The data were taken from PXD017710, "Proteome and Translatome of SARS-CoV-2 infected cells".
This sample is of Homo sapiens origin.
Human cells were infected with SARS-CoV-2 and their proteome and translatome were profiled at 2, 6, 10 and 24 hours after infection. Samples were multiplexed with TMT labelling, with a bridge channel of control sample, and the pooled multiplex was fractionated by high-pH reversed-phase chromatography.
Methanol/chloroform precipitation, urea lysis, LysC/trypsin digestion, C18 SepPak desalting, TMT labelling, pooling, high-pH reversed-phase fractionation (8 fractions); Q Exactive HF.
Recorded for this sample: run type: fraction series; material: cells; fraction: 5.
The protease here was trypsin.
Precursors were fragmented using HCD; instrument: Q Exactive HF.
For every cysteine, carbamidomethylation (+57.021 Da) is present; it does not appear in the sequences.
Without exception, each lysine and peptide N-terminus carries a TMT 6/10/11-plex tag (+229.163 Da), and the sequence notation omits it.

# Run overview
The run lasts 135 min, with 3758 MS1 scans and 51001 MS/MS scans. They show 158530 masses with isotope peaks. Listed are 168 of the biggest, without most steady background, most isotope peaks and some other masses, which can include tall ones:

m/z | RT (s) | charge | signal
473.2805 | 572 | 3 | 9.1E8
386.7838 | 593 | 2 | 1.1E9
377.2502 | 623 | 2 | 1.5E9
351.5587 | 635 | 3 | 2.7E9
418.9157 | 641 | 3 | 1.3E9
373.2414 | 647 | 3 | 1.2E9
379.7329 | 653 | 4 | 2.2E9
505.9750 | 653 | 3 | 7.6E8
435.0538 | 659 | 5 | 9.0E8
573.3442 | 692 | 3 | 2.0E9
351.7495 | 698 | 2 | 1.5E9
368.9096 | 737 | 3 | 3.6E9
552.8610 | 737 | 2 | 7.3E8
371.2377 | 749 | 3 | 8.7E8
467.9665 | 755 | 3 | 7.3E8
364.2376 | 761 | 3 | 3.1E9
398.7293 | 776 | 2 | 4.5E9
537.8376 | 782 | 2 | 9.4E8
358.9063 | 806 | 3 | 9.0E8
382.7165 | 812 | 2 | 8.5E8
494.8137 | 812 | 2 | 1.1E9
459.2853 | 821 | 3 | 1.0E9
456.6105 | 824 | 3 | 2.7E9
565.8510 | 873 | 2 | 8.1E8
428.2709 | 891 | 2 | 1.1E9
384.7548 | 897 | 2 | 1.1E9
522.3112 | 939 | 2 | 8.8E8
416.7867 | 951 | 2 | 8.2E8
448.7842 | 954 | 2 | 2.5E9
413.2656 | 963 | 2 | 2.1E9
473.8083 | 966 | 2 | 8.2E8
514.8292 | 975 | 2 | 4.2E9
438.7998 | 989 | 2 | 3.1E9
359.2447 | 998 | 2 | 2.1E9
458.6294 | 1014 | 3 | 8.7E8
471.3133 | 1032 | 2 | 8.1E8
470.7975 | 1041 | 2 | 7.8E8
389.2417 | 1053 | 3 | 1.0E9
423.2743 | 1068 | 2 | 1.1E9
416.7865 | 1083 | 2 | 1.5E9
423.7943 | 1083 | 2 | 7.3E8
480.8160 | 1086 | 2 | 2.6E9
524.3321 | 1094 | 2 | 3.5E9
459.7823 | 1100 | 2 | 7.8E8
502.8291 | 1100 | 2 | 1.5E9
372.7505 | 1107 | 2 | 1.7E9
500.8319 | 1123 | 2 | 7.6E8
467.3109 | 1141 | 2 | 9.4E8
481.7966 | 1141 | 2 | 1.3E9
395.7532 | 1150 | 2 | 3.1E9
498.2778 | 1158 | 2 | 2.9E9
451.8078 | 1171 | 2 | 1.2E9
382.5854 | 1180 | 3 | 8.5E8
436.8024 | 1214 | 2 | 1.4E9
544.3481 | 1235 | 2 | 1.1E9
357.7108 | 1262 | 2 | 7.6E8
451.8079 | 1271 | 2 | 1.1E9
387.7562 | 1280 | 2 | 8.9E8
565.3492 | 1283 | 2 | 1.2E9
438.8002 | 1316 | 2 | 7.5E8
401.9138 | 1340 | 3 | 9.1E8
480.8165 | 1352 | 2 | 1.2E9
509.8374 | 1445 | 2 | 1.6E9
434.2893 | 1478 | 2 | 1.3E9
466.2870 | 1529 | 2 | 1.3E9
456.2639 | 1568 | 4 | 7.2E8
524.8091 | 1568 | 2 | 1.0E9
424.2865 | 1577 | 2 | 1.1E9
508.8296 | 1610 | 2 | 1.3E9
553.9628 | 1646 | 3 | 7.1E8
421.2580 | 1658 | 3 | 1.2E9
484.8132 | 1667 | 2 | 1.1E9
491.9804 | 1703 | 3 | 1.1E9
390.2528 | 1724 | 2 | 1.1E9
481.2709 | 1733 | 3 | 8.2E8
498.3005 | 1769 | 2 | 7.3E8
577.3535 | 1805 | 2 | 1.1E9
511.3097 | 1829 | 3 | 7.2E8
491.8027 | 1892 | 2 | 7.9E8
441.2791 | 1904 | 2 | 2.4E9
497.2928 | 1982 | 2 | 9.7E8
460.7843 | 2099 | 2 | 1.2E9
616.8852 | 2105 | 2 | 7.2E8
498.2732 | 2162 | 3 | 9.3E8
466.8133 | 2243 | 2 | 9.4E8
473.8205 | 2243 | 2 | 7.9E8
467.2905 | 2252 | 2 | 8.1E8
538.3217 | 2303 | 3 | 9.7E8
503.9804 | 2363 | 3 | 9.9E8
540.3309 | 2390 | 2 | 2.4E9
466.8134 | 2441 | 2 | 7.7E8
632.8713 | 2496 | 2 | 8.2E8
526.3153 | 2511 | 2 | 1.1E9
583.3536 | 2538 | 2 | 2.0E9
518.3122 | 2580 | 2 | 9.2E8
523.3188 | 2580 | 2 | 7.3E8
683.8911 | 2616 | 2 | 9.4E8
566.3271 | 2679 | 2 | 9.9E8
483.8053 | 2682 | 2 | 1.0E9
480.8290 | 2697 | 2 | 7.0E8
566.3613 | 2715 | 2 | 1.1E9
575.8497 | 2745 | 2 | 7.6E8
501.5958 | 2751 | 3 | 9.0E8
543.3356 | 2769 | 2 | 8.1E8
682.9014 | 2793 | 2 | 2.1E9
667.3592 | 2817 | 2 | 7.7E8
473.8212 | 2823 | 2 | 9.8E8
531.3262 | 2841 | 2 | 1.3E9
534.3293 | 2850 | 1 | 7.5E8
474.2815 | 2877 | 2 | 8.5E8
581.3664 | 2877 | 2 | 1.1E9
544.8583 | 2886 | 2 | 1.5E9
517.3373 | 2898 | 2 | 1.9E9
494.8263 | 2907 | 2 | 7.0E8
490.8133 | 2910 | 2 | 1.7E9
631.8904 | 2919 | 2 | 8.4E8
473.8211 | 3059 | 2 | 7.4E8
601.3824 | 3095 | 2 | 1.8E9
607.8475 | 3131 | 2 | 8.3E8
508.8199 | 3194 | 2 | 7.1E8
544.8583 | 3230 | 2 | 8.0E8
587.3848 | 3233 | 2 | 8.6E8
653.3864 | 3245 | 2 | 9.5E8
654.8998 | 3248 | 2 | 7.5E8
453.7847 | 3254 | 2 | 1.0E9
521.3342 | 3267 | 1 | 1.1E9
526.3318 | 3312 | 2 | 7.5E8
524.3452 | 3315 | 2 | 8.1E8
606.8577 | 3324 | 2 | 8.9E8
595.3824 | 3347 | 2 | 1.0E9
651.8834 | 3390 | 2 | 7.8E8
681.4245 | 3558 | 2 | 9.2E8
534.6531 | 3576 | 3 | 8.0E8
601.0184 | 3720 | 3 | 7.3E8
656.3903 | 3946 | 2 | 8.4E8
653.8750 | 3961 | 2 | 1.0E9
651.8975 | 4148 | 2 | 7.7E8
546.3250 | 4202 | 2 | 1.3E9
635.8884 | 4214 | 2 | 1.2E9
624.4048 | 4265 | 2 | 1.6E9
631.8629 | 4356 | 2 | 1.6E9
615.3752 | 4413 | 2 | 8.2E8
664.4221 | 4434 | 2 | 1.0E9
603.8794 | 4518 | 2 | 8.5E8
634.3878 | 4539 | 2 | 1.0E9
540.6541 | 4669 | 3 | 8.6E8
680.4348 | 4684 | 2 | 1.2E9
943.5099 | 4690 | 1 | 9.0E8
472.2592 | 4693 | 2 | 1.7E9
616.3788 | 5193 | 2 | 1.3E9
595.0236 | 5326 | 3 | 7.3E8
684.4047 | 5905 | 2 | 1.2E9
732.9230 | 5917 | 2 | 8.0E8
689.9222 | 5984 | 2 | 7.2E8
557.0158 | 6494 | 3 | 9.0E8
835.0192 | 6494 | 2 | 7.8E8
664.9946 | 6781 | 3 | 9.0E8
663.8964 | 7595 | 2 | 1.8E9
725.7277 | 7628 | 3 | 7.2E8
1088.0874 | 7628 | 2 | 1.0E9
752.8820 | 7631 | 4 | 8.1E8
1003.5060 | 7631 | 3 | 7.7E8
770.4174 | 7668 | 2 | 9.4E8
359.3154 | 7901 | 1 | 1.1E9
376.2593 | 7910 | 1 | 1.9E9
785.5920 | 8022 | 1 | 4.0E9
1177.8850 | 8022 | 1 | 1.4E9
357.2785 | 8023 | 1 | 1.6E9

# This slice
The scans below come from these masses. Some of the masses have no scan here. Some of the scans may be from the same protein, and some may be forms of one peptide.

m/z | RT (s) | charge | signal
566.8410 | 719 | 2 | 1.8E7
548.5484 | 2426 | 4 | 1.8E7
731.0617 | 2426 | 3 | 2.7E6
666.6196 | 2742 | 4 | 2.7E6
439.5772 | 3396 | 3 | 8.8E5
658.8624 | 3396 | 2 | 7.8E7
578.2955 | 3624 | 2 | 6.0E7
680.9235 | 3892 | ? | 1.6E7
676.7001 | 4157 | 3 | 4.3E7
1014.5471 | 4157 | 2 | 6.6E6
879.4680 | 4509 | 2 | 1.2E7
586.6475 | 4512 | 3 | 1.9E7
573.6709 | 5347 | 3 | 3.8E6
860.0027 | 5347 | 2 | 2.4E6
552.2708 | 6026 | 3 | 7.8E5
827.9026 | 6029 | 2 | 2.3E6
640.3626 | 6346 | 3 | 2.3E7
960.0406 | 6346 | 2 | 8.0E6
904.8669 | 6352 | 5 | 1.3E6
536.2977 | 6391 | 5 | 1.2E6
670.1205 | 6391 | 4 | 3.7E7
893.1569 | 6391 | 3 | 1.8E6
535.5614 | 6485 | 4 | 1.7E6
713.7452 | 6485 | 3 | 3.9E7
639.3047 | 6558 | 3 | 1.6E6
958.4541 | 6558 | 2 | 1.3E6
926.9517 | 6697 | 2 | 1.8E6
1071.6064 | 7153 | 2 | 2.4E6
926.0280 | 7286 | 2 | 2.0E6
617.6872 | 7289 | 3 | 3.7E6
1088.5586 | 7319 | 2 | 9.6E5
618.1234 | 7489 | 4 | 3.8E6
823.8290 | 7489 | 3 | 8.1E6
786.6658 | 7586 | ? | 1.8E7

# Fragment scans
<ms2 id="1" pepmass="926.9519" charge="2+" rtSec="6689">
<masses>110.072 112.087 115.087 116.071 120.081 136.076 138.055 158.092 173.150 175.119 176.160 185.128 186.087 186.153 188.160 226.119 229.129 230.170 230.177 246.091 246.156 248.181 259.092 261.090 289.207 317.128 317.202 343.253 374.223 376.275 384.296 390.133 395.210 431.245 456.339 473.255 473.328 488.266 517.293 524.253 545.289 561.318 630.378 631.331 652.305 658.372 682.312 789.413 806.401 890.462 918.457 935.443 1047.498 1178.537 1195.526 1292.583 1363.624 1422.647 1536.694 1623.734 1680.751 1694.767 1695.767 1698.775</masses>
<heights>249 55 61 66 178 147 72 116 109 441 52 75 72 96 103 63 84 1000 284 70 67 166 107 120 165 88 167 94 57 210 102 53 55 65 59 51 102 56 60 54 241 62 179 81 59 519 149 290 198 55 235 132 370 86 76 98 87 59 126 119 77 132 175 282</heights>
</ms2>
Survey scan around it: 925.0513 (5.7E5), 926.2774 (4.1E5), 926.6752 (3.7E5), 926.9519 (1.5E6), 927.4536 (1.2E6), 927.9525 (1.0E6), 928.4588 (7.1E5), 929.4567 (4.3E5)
Candidate: SGGGGLMEEMNAMLAR, high
Protein: Vasodilator-stimulated phosphoprotein (VASP, P50552)
Matched peaks: imm(R-NH3) (112.087), y1-NH3+ (158.092), y1+ (175.119), internal-LA (185.128), internal-NA (186.087), y2-NH3+ (229.129), tag ion (230.170), internal-MN (246.091), y2+ (246.156), internal-EE (259.092), internal-ME (261.090), a1+ (289.207), internal-MNA (317.128), b1+ (317.202), b2+ (374.223), internal-MEE (390.133), b3+ (431.245), y4-NH3+ (473.255), b4+ (488.266), a5+ (517.293), b5+ (545.289), y5+ (561.318), a6+ (630.378), b6+ (658.372), b7+ (789.413), y7+ (806.401), a8+ (890.462), b8+ (918.457), y8+ (935.443), b9+ (1047.498), b10+ (1178.537), y10+ (1195.526), b11+ (1292.583), b12+ (1363.624), y13+ (1422.647), y15+ (1536.694)

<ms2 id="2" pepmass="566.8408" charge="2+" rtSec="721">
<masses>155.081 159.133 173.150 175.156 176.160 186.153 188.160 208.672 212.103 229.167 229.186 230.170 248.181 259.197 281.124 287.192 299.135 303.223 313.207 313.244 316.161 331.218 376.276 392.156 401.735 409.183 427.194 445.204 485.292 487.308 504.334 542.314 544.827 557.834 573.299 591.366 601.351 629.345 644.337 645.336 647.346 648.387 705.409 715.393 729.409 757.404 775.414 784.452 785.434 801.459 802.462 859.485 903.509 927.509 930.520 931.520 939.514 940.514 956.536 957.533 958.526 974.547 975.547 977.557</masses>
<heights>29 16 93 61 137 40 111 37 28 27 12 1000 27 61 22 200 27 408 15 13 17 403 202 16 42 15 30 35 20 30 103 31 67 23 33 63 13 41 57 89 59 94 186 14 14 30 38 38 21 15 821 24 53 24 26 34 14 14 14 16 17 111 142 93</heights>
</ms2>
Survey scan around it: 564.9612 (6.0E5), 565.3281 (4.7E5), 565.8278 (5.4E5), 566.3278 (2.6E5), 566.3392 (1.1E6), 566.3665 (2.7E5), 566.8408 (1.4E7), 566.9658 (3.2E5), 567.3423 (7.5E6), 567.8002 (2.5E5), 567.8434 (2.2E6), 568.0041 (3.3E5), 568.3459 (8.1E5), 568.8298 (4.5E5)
Candidate: TPGGSQK, high
Protein: U2 snRNP-associated SURP motif-containing protein (U2SURP, O15042)
Matched peaks: internal-PG (155.081), internal-PGG (212.103), tag ion (230.170), internal-PGGS (299.135), a1+ (303.223), b1+ (331.218), y1+ (376.276), y6++ (401.735), internal-PGGSQ (427.194), b3+ (485.292), y2-NH3+ (487.308), y2+ (504.334), b4+ (542.314), precursor-H2O++ (557.834), y3+ (591.366), a5+ (601.351), b5+ (629.345), y4+ (648.387), y5+ (705.409), a6+ (729.409), b6+ (757.404), y6-H2O+ (784.452), y6-NH3+ (785.434), y6+ (802.462)

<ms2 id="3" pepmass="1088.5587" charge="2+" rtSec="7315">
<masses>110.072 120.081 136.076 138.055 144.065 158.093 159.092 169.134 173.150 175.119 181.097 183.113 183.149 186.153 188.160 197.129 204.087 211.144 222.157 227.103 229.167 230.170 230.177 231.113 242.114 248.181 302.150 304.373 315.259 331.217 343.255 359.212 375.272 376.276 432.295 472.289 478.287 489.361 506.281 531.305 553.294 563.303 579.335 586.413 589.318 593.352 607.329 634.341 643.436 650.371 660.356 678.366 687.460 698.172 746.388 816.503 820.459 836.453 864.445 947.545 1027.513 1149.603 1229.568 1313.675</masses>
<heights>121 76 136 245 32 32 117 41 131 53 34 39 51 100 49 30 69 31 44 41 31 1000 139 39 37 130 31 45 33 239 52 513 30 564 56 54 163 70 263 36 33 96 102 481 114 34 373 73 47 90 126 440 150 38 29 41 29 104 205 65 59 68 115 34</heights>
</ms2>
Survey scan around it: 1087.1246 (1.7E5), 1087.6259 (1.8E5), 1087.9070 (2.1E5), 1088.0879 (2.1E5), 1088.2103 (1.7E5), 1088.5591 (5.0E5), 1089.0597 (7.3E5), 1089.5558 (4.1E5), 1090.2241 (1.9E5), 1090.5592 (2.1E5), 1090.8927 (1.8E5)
Candidate: EFTAWYSDMETPLK, high
Protein: Tripartite motif-containing protein 16 (TRIM16, O95361) (or a close relative)
Matched peaks: imm(F) (120.081), imm(Y) (136.076), imm(W) (159.092), internal-PL-CO (183.149), internal-PL (211.144), tag ion (230.170), a1+ (331.217), b1+ (359.212), y1+ (376.276), a2+ (478.287), y2+ (489.361), b2+ (506.281), a3+ (579.335), y3+ (586.413), b3-H2O+ (589.318), b3+ (607.329), a4+ (650.371), b4-H2O+ (660.356), b4+ (678.366), y4+ (687.460), y5+ (816.503), a5+ (836.453), b5+ (864.445), y6+ (947.545), b6+ (1027.513), y8+ (1149.603), b8+ (1229.568)

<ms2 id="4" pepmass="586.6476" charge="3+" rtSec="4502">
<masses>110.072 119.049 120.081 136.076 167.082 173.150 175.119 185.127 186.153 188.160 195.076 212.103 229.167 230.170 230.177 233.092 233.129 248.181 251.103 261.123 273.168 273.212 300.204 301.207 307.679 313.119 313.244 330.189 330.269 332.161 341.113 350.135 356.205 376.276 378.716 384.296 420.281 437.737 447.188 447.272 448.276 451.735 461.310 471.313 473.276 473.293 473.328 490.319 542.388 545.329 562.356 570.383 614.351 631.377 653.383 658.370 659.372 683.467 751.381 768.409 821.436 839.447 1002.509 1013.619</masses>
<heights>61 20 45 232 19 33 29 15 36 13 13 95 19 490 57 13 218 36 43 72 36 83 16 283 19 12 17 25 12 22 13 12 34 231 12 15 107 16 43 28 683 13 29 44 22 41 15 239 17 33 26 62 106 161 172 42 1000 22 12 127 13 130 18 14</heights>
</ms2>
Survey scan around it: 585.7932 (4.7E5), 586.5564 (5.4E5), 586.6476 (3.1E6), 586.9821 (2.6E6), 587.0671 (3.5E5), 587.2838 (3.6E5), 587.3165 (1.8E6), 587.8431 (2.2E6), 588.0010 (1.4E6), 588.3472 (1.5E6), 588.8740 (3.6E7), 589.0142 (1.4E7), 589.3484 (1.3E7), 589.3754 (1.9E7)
Candidate: AFPNPYADYNK, high
Protein: Glutathione S-transferase LANCL1 (LANCL1, O43813)
Matched peaks: imm(F) (120.081), imm(Y) (136.076), internal-PN (212.103), tag ion (230.170), internal-PY-CO (233.129), internal-PY (261.123), a1+ (273.212), b1+ (301.207), internal-PYA (332.161), internal-YAD (350.135), y1+ (376.276), a2+ (420.281), internal-PYAD (447.188), b2+ (448.276), y2-NH3+ (473.293), y2+ (490.319), b3+ (545.329), a4+ (631.377), y3+ (653.383), b4+ (659.372), y4-NH3+ (751.381), y4+ (768.409), y5-H2O+ (821.436), y5+ (839.447), y6+ (1002.509)

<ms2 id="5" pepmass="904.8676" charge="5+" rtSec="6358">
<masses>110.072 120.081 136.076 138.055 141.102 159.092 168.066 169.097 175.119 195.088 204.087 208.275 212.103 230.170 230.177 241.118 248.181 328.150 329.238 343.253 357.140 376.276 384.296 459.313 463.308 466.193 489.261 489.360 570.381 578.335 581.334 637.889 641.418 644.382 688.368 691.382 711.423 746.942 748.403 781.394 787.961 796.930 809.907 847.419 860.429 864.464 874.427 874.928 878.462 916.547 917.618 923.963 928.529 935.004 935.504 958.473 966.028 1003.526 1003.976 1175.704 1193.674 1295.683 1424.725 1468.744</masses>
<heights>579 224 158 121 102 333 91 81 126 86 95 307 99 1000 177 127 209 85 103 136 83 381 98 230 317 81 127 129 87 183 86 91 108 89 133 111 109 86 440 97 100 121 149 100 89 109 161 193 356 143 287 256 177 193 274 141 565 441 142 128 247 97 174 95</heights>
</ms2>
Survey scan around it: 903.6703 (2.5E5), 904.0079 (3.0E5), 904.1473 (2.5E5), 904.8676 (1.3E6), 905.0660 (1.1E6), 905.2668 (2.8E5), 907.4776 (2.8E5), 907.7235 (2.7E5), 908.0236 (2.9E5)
Candidate: NGSFWRPPPLNPYLHGMSEEQETEAFVEEPSKK via the M+2 peak, fairly high
Protein: U2 snRNP-associated SURP motif-containing protein (U2SURP, O15042)
Matched peaks: imm(H) (110.072), imm(F) (120.081), imm(Y) (136.076), imm(W) (159.092), tag ion (230.170), y1+ (376.276), y4++ (459.313), b6++ (489.261), y7++ (637.889), b16+++ (688.368), b10++ (691.382), y8++ (711.423), y9++ (746.942), b11++ (748.403), b12++ (796.930), b13++ (878.462), y4+ (917.618), b14++ (935.004), b14++ iso1 (935.504), b15++ (1003.526), y6+ (1175.704)

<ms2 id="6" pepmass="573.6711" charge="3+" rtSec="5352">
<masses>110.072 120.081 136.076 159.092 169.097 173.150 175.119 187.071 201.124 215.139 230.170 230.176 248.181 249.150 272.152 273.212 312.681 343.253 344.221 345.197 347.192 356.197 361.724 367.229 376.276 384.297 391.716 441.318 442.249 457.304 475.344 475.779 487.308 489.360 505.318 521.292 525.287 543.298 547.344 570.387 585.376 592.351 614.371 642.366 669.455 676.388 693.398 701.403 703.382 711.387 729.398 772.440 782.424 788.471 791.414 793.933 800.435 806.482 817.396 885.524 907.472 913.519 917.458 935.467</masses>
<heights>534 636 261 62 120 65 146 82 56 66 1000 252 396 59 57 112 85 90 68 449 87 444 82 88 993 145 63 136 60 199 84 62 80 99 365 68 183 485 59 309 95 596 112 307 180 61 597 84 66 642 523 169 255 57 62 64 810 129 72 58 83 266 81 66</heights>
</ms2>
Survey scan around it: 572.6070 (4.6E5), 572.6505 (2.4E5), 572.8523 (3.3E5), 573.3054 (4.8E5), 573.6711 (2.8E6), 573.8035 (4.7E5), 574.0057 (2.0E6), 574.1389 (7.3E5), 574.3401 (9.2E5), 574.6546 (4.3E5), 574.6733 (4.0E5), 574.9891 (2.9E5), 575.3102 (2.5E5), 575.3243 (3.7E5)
Candidate: DPTVSALLTSEK, high
Protein: Glutathione S-transferase omega-1 (GSTO1, P78417)
Matched peaks: internal-TV (201.124), internal-LT (215.139), tag ion (230.170), b1+ (345.197), y1+ (376.276), b2+ (442.249), y2-H2O+ (487.308), y2+ (505.318), b3-H2O+ (525.287), b3+ (543.298), y3+ (592.351), a4+ (614.371), b4+ (642.366), y4+ (693.398), a5+ (701.403), b5-H2O+ (711.387), b5+ (729.398), a6+ (772.440), b6-H2O+ (782.424), y5-H2O+ (788.471), b6+ (800.435), y5+ (806.482), a7+ (885.524), b7+ (913.519)

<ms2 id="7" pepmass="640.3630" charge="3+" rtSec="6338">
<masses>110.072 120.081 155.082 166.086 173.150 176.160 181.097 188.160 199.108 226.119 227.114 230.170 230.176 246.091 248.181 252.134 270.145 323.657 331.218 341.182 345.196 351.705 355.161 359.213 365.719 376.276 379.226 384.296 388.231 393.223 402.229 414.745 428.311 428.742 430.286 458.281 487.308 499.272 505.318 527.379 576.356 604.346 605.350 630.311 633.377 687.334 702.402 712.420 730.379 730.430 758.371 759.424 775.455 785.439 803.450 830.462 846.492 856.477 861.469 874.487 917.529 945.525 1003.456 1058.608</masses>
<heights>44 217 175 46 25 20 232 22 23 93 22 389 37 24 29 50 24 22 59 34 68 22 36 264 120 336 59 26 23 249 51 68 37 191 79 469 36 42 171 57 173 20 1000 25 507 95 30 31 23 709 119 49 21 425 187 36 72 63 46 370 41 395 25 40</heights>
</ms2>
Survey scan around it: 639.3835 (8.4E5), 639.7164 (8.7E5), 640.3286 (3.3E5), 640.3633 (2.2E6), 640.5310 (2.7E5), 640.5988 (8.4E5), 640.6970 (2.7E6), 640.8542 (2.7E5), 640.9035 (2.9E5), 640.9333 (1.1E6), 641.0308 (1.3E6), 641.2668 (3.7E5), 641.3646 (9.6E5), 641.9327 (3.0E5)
Candidate: EVFPTAALMPGAEK, high
Protein: Pseudouridine-5'-phosphatase (PUDP, Q08623)
Matched peaks: imm(F) (120.081), internal-PG (155.082), internal-PT-H2O (181.097), internal-PT (199.108), internal-PGA (226.119), tag ion (230.170), internal-PTA-H2O (252.134), internal-PTA (270.145), a1+ (331.218), internal-PTAA (341.182), internal-PGAE (355.161), b1+ (359.213), y5++ (365.719), y1+ (376.276), a2+ (430.286), b2+ (458.281), y2-H2O+ (487.308), y2+ (505.318), y3+ (576.356), b3+ (605.350), y4+ (633.377), b4+ (702.402), y5-H2O+ (712.420), y5+ (730.430), a5+ (775.455), b5-H2O+ (785.439), b5+ (803.450), a6+ (846.492), b6-H2O+ (856.477), y6+ (861.469), b6+ (874.487), a7+ (917.529), b7+ (945.525), b8+ (1058.608)
Probably mixed in: DPGMGAMGGM[Oxidation]GGGMGGGMF [z=3] - y1+ (166.086), b3+ (499.272), b4+ (630.311), b5+ (687.334), b6+ (758.371), b9+ (1003.456)

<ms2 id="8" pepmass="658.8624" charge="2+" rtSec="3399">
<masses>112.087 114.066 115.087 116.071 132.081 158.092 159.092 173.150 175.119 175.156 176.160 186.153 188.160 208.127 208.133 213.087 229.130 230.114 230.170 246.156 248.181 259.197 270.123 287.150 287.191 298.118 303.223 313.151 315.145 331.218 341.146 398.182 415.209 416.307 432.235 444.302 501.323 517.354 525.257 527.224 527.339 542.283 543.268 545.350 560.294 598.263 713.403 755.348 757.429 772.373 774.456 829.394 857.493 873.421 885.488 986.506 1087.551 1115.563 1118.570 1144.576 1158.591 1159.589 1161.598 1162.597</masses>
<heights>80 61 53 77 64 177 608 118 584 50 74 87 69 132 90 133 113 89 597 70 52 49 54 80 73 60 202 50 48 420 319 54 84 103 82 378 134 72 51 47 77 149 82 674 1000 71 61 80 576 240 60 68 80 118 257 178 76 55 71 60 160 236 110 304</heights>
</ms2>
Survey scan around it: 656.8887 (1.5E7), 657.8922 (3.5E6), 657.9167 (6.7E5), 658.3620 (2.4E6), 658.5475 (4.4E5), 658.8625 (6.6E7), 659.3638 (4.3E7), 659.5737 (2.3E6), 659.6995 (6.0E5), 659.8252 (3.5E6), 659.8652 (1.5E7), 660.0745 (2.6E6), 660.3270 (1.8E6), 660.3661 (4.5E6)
Candidate: TLTPDQWAR, high
Protein: BolA-like protein 2 (BOLA2, Q9H3K6)
Matched peaks: imm(R-NH3) (112.087), y1-NH3+ (158.092), imm(W) (159.092), y1+ (175.119), internal-PD (213.087), y2-NH3+ (229.130), tag ion (230.170), y2+ (246.156), internal-QW-CO (287.150), a1+ (303.223), internal-QW (315.145), b1+ (331.218), internal-PDQ (341.146), y3-NH3+ (415.209), a2+ (416.307), y3+ (432.235), b2+ (444.302), a3+ (517.354), internal-PDQW (527.224), b3-H2O+ (527.339), y4-H2O+ (542.283), y4-NH3+ (543.268), b3+ (545.350), y4+ (560.294), internal-PDQWA (598.263), y6-NH3+ (755.348), b5+ (757.429), y6+ (772.373), a6+ (857.493), y7+ (873.421), b6+ (885.488), y8+ (986.506)

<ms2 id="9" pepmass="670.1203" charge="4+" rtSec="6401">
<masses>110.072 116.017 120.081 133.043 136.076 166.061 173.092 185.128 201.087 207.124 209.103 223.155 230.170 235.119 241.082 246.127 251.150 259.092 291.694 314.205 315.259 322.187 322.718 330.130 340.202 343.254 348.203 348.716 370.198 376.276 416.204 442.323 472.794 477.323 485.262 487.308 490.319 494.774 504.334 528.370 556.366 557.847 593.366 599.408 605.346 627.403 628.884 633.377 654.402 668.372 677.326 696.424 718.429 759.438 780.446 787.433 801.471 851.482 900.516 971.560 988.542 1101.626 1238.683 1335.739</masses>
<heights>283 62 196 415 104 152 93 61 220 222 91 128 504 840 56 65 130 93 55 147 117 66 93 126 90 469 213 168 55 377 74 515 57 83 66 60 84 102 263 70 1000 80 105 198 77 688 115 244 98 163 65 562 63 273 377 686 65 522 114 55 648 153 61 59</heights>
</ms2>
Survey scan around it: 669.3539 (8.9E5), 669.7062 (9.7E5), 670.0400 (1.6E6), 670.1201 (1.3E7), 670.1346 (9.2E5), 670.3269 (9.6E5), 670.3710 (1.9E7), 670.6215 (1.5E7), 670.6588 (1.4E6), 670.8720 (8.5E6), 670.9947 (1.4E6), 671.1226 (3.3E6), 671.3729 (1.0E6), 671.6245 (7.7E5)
Candidate: LVNACLAEELPHIHAFEQK, high
Protein: BolA-like protein 2 (BOLA2, Q9H3K6)
Matched peaks: imm(H) (110.072), imm(F) (120.081), imm(C(cam)) (133.043), internal-AE-CO (173.092), internal-LA (185.128), internal-AE (201.087), internal-PH-CO (207.124), internal-HA (209.103), internal-HI-CO (223.155), tag ion (230.170), internal-PH (235.119), internal-EE-H2O (241.082), internal-HI (251.150), internal-EE (259.092), a1+ (315.259), internal-IHA (322.187), internal-AEE (330.130), b1+ (343.254), internal-LPH (348.203), y1+ (376.276), b2+ (442.323), internal-PHIH (485.262), y2-NH3+ (487.308), y6++ (494.774), y2+ (504.334), a3+ (528.370), b3+ (556.366), a4+ (599.408), b4+ (627.403), y3+ (633.377), y9++ (668.372), a5+ (759.438), y4+ (780.446), b5+ (787.433), y5+ (851.482), b6+ (900.516), b7+ (971.560), y6+ (988.542), y7+ (1101.626), y8+ (1238.683), y9+ (1335.739)

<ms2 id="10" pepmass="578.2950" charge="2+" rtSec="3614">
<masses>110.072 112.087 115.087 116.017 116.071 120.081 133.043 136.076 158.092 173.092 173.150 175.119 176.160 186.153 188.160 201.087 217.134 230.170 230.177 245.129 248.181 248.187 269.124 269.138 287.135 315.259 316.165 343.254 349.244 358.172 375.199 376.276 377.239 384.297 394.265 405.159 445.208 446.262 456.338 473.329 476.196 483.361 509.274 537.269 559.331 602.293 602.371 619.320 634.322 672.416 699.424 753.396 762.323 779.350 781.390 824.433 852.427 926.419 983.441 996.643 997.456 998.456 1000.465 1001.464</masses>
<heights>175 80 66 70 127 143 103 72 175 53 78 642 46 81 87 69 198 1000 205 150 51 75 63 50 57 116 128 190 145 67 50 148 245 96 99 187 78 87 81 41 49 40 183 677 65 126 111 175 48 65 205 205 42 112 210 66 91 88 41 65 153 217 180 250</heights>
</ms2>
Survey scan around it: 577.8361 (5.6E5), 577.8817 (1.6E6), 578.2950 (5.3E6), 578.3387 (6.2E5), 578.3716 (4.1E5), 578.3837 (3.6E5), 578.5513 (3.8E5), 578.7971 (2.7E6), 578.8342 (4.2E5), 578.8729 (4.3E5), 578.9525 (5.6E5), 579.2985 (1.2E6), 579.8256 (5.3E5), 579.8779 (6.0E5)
Candidate: FCPFAER, high
Protein: Glutathione S-transferase omega-1 (GSTO1, P78417)
Matched peaks: imm(R-NH3) (112.087), imm(F) (120.081), imm(C(cam)) (133.043), y1-NH3+ (158.092), y1+ (175.119), tag ion (230.170), y2-NH3+ (287.135), internal-PFA (316.165), a1+ (349.244), y3-NH3+ (358.172), y3+ (375.199), b1+ (377.239), internal-CPF (405.159), internal-PFAE (445.208), internal-CPFA (476.196), a2+ (509.274), b2+ (537.269), y5-NH3+ (602.293), y5+ (619.320), b3+ (634.322), a4+ (753.396), y6-NH3+ (762.323), y6+ (779.350), b4+ (781.390), a5+ (824.433), b5+ (852.427)

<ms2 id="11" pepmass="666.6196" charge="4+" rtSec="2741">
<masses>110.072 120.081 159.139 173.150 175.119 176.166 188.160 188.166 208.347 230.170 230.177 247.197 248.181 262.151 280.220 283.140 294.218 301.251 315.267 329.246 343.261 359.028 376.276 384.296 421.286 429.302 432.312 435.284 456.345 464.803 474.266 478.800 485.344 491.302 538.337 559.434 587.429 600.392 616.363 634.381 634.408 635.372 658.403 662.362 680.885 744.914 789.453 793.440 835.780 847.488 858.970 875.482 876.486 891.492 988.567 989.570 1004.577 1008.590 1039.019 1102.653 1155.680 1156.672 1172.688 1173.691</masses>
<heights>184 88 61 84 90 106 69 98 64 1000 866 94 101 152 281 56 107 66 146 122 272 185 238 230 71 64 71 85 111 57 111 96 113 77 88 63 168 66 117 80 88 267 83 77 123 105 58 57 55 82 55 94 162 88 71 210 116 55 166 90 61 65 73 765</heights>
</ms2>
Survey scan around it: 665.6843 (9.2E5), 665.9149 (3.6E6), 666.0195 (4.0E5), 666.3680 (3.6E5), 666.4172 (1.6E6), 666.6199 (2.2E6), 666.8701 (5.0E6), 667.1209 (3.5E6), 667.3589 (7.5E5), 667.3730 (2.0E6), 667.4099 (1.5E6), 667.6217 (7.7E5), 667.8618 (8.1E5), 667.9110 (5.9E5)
Candidate: KPGQSFQEQVEHYRDK, high
Protein: U2 snRNP-associated SURP motif-containing protein (U2SURP, O15042)
Matched peaks: imm(H) (110.072), imm(F) (120.081), tag ion (230.170), internal-PGQ (283.140), b1++ (294.218), y1+ (376.276), b4++ (435.284), y5++ (474.266), b5++ (478.800), y2+ (491.302), a1+ (559.434), b1+ (587.429), b7++ (616.363), precursor-NH3++++ (662.362), b8++ (680.885), b9++ (744.914), y4-NH3+ (793.440), b11++ (858.970), y15++ (1039.019)

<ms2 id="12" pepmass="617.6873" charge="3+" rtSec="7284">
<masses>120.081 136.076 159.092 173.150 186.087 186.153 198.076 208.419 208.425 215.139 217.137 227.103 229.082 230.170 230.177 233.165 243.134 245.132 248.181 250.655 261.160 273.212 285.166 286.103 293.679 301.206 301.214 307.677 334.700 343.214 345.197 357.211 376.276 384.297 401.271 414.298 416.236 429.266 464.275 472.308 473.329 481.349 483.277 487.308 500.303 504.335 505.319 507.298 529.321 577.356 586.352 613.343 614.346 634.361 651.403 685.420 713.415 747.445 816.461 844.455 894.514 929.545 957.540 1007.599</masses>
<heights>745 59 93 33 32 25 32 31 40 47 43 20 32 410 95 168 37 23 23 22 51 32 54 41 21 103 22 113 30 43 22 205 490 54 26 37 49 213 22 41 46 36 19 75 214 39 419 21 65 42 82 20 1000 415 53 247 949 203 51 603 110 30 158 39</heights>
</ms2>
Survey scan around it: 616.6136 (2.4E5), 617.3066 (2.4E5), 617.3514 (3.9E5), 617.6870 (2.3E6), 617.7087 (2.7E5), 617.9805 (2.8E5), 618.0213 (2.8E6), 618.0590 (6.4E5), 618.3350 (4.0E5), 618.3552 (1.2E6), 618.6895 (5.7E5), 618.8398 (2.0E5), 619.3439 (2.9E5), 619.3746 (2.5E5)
Candidate: AQANVMLFLEEK, high
Protein: Tripartite motif-containing protein 16 (TRIM16, O95361) (or a close relative)
Matched peaks: imm(F) (120.081), internal-AN (186.087), internal-LE-CO (215.139), internal-ML-CO (217.137), tag ion (230.170), internal-LF-CO (233.165), internal-LE (243.134), internal-ML (245.132), internal-LF (261.160), a1+ (273.212), b1+ (301.206), y1+ (376.276), a2+ (401.271), b2+ (429.266), a3+ (472.308), b3-NH3+ (483.277), y2-H2O+ (487.308), b3+ (500.303), y2+ (505.319), a4+ (586.352), b4+ (614.346), y3+ (634.361), a5+ (685.420), b5+ (713.415), y4+ (747.445), a6+ (816.461), b6+ (844.455), y5+ (894.514), a7+ (929.545), b7+ (957.540), y6+ (1007.599)

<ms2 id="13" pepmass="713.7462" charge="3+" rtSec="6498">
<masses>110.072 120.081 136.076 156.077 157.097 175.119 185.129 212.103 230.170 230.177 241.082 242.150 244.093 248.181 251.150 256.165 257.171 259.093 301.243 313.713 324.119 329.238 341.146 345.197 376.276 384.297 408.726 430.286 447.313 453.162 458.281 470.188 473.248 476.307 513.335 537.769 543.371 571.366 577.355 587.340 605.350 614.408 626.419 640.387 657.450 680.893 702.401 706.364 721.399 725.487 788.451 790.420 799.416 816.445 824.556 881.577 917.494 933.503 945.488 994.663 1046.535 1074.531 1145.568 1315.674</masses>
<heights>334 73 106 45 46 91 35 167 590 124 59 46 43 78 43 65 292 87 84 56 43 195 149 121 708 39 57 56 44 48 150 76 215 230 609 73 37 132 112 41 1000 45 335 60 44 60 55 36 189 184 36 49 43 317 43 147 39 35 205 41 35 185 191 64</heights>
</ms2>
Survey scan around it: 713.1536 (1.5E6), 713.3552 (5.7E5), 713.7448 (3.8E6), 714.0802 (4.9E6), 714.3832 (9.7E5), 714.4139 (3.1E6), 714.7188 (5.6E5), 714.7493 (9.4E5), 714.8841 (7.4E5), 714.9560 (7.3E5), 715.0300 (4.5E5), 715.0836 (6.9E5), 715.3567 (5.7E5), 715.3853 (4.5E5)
Candidate: VFEPNEEALGVVLHK, high
Protein: Mitochondrial import inner membrane translocase subunit TIM44 (TIMM44, O43615)
Matched peaks: imm(H) (110.072), imm(F) (120.081), internal-GV (157.097), internal-AL (185.129), internal-PN (212.103), tag ion (230.170), internal-EE-H2O (241.082), internal-ALG (242.150), internal-NE (244.093), internal-LH (251.150), internal-GVV (256.165), y2++ (257.171), internal-EE (259.093), a1+ (301.243), y3++ (313.713), b1+ (329.238), internal-EPN (341.146), y1+ (376.276), internal-EPNE (470.188), b2+ (476.307), y2+ (513.335), a3+ (577.355), b3-H2O+ (587.340), b3+ (605.350), y3+ (626.419), b4+ (702.401), y4+ (725.487), a5+ (788.451), b5-NH3+ (799.416), b5+ (816.445), y5+ (824.556), y6+ (881.577), a6+ (917.494), b6+ (945.488), y7+ (994.663), a7+ (1046.535), b7+ (1074.531), b8+ (1145.568), b10+ (1315.674)

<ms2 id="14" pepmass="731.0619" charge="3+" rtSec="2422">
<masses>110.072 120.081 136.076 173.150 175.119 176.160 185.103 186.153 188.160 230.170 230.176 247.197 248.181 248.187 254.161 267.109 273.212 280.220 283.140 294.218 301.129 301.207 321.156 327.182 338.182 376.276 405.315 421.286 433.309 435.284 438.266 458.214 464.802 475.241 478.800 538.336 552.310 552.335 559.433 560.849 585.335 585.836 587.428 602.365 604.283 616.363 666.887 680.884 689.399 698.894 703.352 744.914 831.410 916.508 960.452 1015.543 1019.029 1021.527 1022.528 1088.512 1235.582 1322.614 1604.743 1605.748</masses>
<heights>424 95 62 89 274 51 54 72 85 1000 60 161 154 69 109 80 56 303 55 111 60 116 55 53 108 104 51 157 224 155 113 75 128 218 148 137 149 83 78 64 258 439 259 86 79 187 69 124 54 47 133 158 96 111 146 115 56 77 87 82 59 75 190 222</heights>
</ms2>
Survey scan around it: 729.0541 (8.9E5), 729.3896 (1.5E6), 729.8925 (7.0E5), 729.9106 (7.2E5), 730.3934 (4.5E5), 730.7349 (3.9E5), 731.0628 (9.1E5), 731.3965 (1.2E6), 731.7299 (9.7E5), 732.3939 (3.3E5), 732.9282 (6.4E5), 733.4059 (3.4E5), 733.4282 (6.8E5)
Compared with scan 11, the neutral mass is about 472.29 Da lighter. The peaks in common include that scan's b1+, b1++, b4++, b5++, b7++, b8++ and b9++.
Candidate: KPGQSFQEQVEHYR, high
Protein: U2 snRNP-associated SURP motif-containing protein (U2SURP, O15042)
Matched peaks: imm(H) (110.072), imm(F) (120.081), imm(Y) (136.076), y1+ (175.119), tag ion (230.170), internal-PGQ (283.140), b1++ (294.218), y2-NH3+ (321.156), y2+ (338.182), b4++ (435.284), y3-NH3+ (458.214), y3+ (475.241), b5++ (478.800), b6++ (552.335), a1+ (559.433), b1+ (587.428), y4+ (604.283), b7++ (616.363), b8++ (680.884), y5+ (703.352), b9++ (744.914), y6+ (831.410), y7+ (960.452), y8+ (1088.512), y9+ (1235.582), y10+ (1322.614), y13+ (1604.743), y13+ iso1 (1605.748)

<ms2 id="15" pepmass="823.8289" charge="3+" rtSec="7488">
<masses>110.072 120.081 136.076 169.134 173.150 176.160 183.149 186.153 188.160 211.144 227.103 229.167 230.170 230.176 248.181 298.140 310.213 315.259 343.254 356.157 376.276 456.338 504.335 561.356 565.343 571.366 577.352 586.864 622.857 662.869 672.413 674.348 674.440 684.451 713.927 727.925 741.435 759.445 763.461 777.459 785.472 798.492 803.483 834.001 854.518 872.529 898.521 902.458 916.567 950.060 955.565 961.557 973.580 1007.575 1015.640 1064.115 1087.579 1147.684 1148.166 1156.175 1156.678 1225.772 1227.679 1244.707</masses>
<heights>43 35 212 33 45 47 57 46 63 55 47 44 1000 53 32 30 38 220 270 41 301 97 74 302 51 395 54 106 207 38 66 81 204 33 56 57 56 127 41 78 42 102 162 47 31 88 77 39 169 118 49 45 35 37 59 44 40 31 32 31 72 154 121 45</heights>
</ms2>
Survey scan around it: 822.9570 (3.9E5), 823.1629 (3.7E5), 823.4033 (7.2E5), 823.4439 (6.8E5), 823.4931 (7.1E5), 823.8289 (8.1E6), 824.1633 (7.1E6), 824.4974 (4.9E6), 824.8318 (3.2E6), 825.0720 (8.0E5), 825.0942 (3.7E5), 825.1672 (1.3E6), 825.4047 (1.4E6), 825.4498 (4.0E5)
Candidate: IIDTSLTRDPLVIELGQK, high
Protein: Peptidyl-prolyl cis-trans isomerase FKBP11 (FKBP11, Q9NYL4)
Matched peaks: internal-PL-CO (183.149), internal-PL (211.144), tag ion (230.170), internal-PLV (310.213), a1+ (315.259), b1+ (343.254), y1+ (376.276), b2+ (456.338), y2+ (504.335), y3+ (561.356), b8++ (565.343), b3+ (571.366), b9++ (622.857), b10-NH3++ (662.869), b4+ (672.413), y4+ (674.440), b11++ (727.925), b5-H2O+ (741.435), b5+ (759.445), b12++ (777.459), y5-H2O+ (785.472), y5+ (803.483), b13++ (834.001), b6-H2O+ (854.518), b6+ (872.529), b14++ (898.521), y6+ (916.567), y15++ (950.060), b7-H2O+ (955.565), b7+ (973.580), y16++ (1007.575), y7+ (1015.640), y17++ (1064.115), y9+ (1225.772), b9-NH3+ (1227.679), b9+ (1244.707)
Probably mixed in: IIDINYYPVPEACLSNK [z=3] - y3+ (577.352), b4+ (684.451), b5+ (798.492), b6+ (961.557)

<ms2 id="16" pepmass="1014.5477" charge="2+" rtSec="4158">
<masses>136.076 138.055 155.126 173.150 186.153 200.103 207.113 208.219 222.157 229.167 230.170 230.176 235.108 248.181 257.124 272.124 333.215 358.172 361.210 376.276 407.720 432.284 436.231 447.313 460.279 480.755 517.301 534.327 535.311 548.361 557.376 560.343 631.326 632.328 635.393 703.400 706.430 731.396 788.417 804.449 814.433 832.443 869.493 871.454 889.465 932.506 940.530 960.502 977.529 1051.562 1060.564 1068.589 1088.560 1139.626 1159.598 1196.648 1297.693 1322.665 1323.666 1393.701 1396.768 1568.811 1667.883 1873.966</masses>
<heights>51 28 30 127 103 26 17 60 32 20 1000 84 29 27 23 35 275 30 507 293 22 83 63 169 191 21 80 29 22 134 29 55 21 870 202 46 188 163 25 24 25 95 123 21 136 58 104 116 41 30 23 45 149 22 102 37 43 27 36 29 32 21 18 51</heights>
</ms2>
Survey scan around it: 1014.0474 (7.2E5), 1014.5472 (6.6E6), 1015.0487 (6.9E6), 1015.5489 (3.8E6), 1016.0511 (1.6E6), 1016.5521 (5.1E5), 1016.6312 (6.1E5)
Candidate: MVGDVTGAQAYASTAK, high
Protein: Interferon-induced transmembrane protein 2 (IFITM2, Q01629) (or a close relative)
Matched peaks: imm(Y) (136.076), internal-AQ (200.103), internal-AY-CO (207.113), tag ion (230.170), internal-AY (235.108), internal-GAQ (257.124), internal-VGD (272.124), a1+ (333.215), internal-TGAQ (358.172), b1+ (361.210), y1+ (376.276), a2+ (432.284), y2+ (447.313), b2+ (460.279), b3+ (517.301), y3+ (548.361), b4+ (632.328), y4+ (635.393), a5+ (703.400), y5+ (706.430), b5+ (731.396), a6+ (804.449), b6-H2O+ (814.433), b6+ (832.443), y6+ (869.493), b7-H2O+ (871.454), b7+ (889.465), a8+ (932.506), y7+ (940.530), b8+ (960.502), y8-NH3+ (1051.562), a9+ (1060.564), y8+ (1068.589), b9+ (1088.560), y9+ (1139.626), b10+ (1159.598), y10+ (1196.648), y11+ (1297.693), b11+ (1322.665), b11+ iso1 (1323.666), b12+ (1393.701), y12+ (1396.768), y14+ (1568.811), y15+ (1667.883)

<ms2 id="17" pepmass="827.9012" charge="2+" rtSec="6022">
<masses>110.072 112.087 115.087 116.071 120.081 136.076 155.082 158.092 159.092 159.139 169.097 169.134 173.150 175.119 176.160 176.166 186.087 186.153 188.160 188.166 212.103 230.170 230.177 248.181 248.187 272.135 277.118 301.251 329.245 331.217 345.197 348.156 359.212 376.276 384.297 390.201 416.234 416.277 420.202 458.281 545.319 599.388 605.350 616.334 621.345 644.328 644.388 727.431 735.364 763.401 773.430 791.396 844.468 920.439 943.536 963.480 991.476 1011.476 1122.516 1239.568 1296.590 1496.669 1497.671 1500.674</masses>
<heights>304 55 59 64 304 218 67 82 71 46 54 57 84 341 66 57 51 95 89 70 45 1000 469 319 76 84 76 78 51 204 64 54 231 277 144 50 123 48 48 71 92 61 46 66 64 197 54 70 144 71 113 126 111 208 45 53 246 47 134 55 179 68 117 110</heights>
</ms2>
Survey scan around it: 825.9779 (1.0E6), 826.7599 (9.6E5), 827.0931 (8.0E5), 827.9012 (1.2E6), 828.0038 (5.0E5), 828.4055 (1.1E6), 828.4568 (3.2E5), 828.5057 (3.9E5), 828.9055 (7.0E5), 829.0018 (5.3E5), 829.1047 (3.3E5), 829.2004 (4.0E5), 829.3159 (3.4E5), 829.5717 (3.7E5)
Candidate: EGPMFEAMIMNR, high
Protein: U2 snRNP-associated SURP motif-containing protein (U2SURP, O15042)
Matched peaks: imm(R-NH3) (112.087), imm(F) (120.081), y1-NH3+ (158.092), y1+ (175.119), tag ion (230.170), y2-NH3+ (272.135), a1+ (331.217), internal-FEA (348.156), b1+ (359.212), b2+ (416.234), y3+ (420.202), a4+ (616.334), b4+ (644.328), y6+ (735.364), a5+ (763.401), b5+ (791.396), b6+ (920.439), a7+ (963.480), b7+ (991.476), y8+ (1011.476), b8+ (1122.516), y10+ (1239.568), y11+ (1296.590)

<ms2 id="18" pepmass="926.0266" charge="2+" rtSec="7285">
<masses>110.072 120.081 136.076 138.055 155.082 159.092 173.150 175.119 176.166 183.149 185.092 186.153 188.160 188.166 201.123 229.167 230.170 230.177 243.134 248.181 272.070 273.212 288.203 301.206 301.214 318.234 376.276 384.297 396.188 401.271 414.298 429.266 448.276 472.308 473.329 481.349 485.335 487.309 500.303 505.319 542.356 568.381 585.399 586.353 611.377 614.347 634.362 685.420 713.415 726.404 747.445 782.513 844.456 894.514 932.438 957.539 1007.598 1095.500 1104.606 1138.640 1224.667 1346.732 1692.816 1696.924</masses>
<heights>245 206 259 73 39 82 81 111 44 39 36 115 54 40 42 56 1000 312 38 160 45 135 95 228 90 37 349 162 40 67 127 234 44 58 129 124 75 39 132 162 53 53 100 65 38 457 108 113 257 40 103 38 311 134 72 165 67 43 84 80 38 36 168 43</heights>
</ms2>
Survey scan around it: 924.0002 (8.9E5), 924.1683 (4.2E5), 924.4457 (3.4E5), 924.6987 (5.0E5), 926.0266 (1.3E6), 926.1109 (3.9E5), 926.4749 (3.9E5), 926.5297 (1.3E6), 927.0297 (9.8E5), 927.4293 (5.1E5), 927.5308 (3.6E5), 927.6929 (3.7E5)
Same neutral mass as scan 12, in a different charge state and at about the same time. Recurring here: scan 12's b6+, b7+, y1+, y2+, y3+, y4+, y5+ and y6+.
Candidate: AQANVMLFLEEK, high
Protein: Tripartite motif-containing protein 16 (TRIM16, O95361) (or a close relative)
Matched peaks: imm(F) (120.081), tag ion (230.170), internal-LE (243.134), a1+ (273.212), b1+ (301.206), y1+ (376.276), a2+ (401.271), b2+ (429.266), a3+ (472.308), y2-H2O+ (487.309), b3+ (500.303), y2+ (505.319), a4+ (586.353), b4+ (614.347), y3+ (634.362), a5+ (685.420), b5+ (713.415), y4+ (747.445), b6+ (844.456), y5+ (894.514), b7+ (957.539), y6+ (1007.598), b8+ (1104.606), y7+ (1138.640), b10+ (1346.732)

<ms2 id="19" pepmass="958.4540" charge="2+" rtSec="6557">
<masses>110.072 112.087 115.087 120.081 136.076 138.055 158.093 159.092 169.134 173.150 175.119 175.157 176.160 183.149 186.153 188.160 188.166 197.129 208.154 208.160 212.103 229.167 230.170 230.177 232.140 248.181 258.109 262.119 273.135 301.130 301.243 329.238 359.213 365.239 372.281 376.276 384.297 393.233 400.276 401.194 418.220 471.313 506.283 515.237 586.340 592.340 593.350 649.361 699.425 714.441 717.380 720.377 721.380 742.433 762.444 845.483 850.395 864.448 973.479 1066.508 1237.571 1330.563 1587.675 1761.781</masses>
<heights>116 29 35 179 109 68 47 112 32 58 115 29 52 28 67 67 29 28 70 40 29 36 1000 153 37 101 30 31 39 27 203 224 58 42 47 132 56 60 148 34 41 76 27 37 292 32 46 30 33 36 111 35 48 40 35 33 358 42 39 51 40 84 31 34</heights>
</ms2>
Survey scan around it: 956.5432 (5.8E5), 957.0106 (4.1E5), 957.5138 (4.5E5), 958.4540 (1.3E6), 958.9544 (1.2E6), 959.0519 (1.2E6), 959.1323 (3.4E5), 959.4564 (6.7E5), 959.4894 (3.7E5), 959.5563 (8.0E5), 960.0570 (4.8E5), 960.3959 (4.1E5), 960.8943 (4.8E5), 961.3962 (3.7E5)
Candidate: VAADMFSDGNFNWGR, high
Protein: Apoptosis regulator BAX (BAX, Q07812)
Matched peaks: imm(R-NH3) (112.087), imm(F) (120.081), y1-NH3+ (158.093), imm(W) (159.092), y1+ (175.119), tag ion (230.170), y2+ (232.140), internal-AAD (258.109), internal-NF (262.119), internal-NW-CO (273.135), internal-NW (301.130), a1+ (301.243), b1+ (329.238), a2+ (372.281), b2+ (400.276), y3-NH3+ (401.194), y3+ (418.220), b3+ (471.313), y4-NH3+ (515.237), b4+ (586.340), b5+ (717.380), y7+ (850.395), b6+ (864.448), b8+ (1066.508), b10+ (1237.571), y11+ (1330.563), y14+ (1587.675)

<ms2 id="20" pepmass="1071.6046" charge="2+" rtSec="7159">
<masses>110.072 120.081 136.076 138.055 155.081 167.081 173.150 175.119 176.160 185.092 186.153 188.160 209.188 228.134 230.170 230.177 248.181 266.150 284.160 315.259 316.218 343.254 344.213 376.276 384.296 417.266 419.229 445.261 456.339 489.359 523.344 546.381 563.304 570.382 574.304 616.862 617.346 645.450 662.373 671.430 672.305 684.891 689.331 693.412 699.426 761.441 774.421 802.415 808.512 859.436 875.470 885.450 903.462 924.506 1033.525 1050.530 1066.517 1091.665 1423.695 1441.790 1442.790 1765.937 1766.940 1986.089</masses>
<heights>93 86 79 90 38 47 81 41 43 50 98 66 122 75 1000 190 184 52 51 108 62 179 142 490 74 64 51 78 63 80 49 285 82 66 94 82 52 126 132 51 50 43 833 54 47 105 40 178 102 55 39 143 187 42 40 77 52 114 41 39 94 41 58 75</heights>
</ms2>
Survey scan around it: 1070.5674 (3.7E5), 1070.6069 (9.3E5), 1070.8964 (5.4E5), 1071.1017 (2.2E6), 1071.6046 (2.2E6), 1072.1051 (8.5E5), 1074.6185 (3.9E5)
Candidate: NTEDITFPSVYVGLK via the M+1 peak, high
Protein: Tripartite motif-containing protein 16 (TRIM16, O95361)
Matched peaks: imm(F) (120.081), imm(Y) (136.076), internal-PS-H2O (167.081), internal-PS (185.092), tag ion (230.170), internal-PSV-H2O (266.150), internal-PSV (284.160), a1+ (316.218), b1+ (344.213), y1+ (376.276), a2+ (417.266), internal-VYVG (419.229), b2+ (445.261), y2+ (489.359), y3+ (546.381), b3+ (574.304), y4+ (645.450), b4-NH3+ (672.305), b4+ (689.331), a5+ (774.421), b5+ (802.415), y5+ (808.512), a6+ (875.470), b6-H2O+ (885.450), b6+ (903.462), b7+ (1050.530), y8+ (1091.665)

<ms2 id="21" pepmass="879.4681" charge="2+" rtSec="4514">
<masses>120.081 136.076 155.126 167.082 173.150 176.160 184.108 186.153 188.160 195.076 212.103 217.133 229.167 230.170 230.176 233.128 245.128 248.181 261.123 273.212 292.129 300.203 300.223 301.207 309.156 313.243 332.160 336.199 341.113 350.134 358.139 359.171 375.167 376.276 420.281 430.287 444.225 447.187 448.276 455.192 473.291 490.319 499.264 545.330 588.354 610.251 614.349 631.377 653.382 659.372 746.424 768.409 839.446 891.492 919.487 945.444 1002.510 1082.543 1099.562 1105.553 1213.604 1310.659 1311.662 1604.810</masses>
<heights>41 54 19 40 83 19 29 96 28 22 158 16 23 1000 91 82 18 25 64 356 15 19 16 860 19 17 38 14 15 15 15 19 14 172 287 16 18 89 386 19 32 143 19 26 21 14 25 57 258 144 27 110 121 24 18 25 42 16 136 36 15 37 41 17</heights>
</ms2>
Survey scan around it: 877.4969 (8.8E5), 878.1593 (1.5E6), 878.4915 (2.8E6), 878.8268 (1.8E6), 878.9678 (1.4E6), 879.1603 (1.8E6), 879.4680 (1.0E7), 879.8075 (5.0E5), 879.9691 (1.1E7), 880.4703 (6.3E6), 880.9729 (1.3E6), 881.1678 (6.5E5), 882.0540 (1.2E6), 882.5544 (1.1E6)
Same neutral mass as scan 4, in a different charge state and at about the same time. Recurring here: that scan's b3+, b4+, y1+, y2+, y3+, y4+, y5+ and y6+.
Candidate: AFPNPYADYNK, high
Protein: Glutathione S-transferase LANCL1 (LANCL1, O43813)
Matched peaks: imm(F) (120.081), imm(Y) (136.076), internal-PN-CO (184.108), internal-PN (212.103), internal-FP-CO (217.133), tag ion (230.170), internal-PY-CO (233.128), internal-FP (245.128), internal-PY (261.123), a1+ (273.212), b1+ (301.207), internal-PNP (309.156), internal-PYA (332.160), internal-YAD (350.134), internal-FPN (359.171), internal-NPY (375.167), y1+ (376.276), a2+ (420.281), internal-PYAD (447.187), b2+ (448.276), y2-NH3+ (473.291), y2+ (490.319), b3+ (545.330), internal-PYADY (610.251), a4+ (631.377), y3+ (653.382), b4+ (659.372), y4+ (768.409), y5+ (839.446), a6+ (891.492), b6+ (919.487), y6+ (1002.510), y7-NH3+ (1082.543), y7+ (1099.562), b8+ (1105.553), y8+ (1213.604), y9+ (1310.659), y9+ iso1 (1311.662)

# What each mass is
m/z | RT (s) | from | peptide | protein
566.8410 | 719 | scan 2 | TPGGSQK | U2SURP
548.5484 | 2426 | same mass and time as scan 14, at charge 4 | KPGQSFQEQVEHYR | U2SURP
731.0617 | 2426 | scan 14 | KPGQSFQEQVEHYR | U2SURP
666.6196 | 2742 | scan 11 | KPGQSFQEQVEHYRDK | U2SURP
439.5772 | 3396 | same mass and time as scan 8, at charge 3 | TLTPDQWAR | BOLA2
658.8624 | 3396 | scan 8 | TLTPDQWAR | BOLA2
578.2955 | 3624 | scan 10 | FCPFAER | GSTO1
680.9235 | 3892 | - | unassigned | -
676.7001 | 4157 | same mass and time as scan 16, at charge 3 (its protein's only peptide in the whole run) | MVGDVTGAQAYASTAK | IFITM2 (or a close relative) (rests on one peptide)
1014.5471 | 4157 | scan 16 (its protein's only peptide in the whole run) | MVGDVTGAQAYASTAK | IFITM2 (or a close relative) (rests on one peptide)
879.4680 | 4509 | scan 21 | AFPNPYADYNK | LANCL1
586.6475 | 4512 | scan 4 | AFPNPYADYNK | LANCL1
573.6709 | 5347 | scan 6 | DPTVSALLTSEK | GSTO1
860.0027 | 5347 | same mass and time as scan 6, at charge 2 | DPTVSALLTSEK | GSTO1
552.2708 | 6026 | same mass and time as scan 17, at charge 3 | EGPMFEAMIMNR | U2SURP
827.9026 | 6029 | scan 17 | EGPMFEAMIMNR | U2SURP
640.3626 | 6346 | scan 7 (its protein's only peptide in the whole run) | EVFPTAALMPGAEK | PUDP (rests on one peptide)
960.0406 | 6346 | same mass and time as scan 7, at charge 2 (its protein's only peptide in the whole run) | EVFPTAALMPGAEK | PUDP (rests on one peptide)
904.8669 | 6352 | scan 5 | NGSFWRPPPLNPYLHGMSEEQETEAFVEEPSKK via the M+2 peak | U2SURP
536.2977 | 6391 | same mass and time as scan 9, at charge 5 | LVNACLAEELPHIHAFEQK | BOLA2
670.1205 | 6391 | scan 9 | LVNACLAEELPHIHAFEQK | BOLA2
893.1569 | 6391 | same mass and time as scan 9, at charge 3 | LVNACLAEELPHIHAFEQK | BOLA2
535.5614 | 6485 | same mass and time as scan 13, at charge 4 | VFEPNEEALGVVLHK | TIMM44
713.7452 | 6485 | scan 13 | VFEPNEEALGVVLHK | TIMM44
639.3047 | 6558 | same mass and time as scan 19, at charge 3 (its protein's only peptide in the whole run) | VAADMFSDGNFNWGR | BAX (rests on one peptide)
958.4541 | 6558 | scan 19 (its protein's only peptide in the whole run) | VAADMFSDGNFNWGR | BAX (rests on one peptide)
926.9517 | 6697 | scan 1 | SGGGGLMEEMNAMLAR | VASP
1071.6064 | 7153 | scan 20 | NTEDITFPSVYVGLK via the M+1 peak | TRIM16
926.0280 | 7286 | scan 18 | AQANVMLFLEEK | TRIM16 (or a close relative)
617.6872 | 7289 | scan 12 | AQANVMLFLEEK | TRIM16 (or a close relative)
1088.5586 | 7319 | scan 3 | EFTAWYSDMETPLK | TRIM16 (or a close relative)
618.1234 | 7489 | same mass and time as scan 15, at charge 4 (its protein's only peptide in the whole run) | IIDTSLTRDPLVIELGQK | FKBP11 (rests on one peptide)
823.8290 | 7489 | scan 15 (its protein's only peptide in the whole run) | IIDTSLTRDPLVIELGQK | FKBP11 (rests on one peptide)
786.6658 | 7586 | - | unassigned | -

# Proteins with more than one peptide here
- Scans 2, 5, 11, 14 and 17: 5 peptides of U2 snRNP-associated SURP motif-containing protein (U2SURP, O15042). These scans cover residues 5-11, 441-452, 499-531 and 866-881 of its 1029 residues.
- Scans 3, 12, 18 and 20: 3 peptides of Tripartite motif-containing protein 16 (TRIM16, O95361). These scans cover residues 229-240, 290-304 and 475-488 of its 564 residues. 2 of the peptides could also come from a close relative.
- Scans 6 and 10: 2 peptides of Glutathione S-transferase omega-1 (GSTO1, P78417). These scans cover residues 31-37 and 209-220 of its 241 residues.
- Scans 8 and 9: 2 peptides of BolA-like protein 2 (BOLA2, Q9H3K6). These scans cover residues 55-82 of its 86 residues.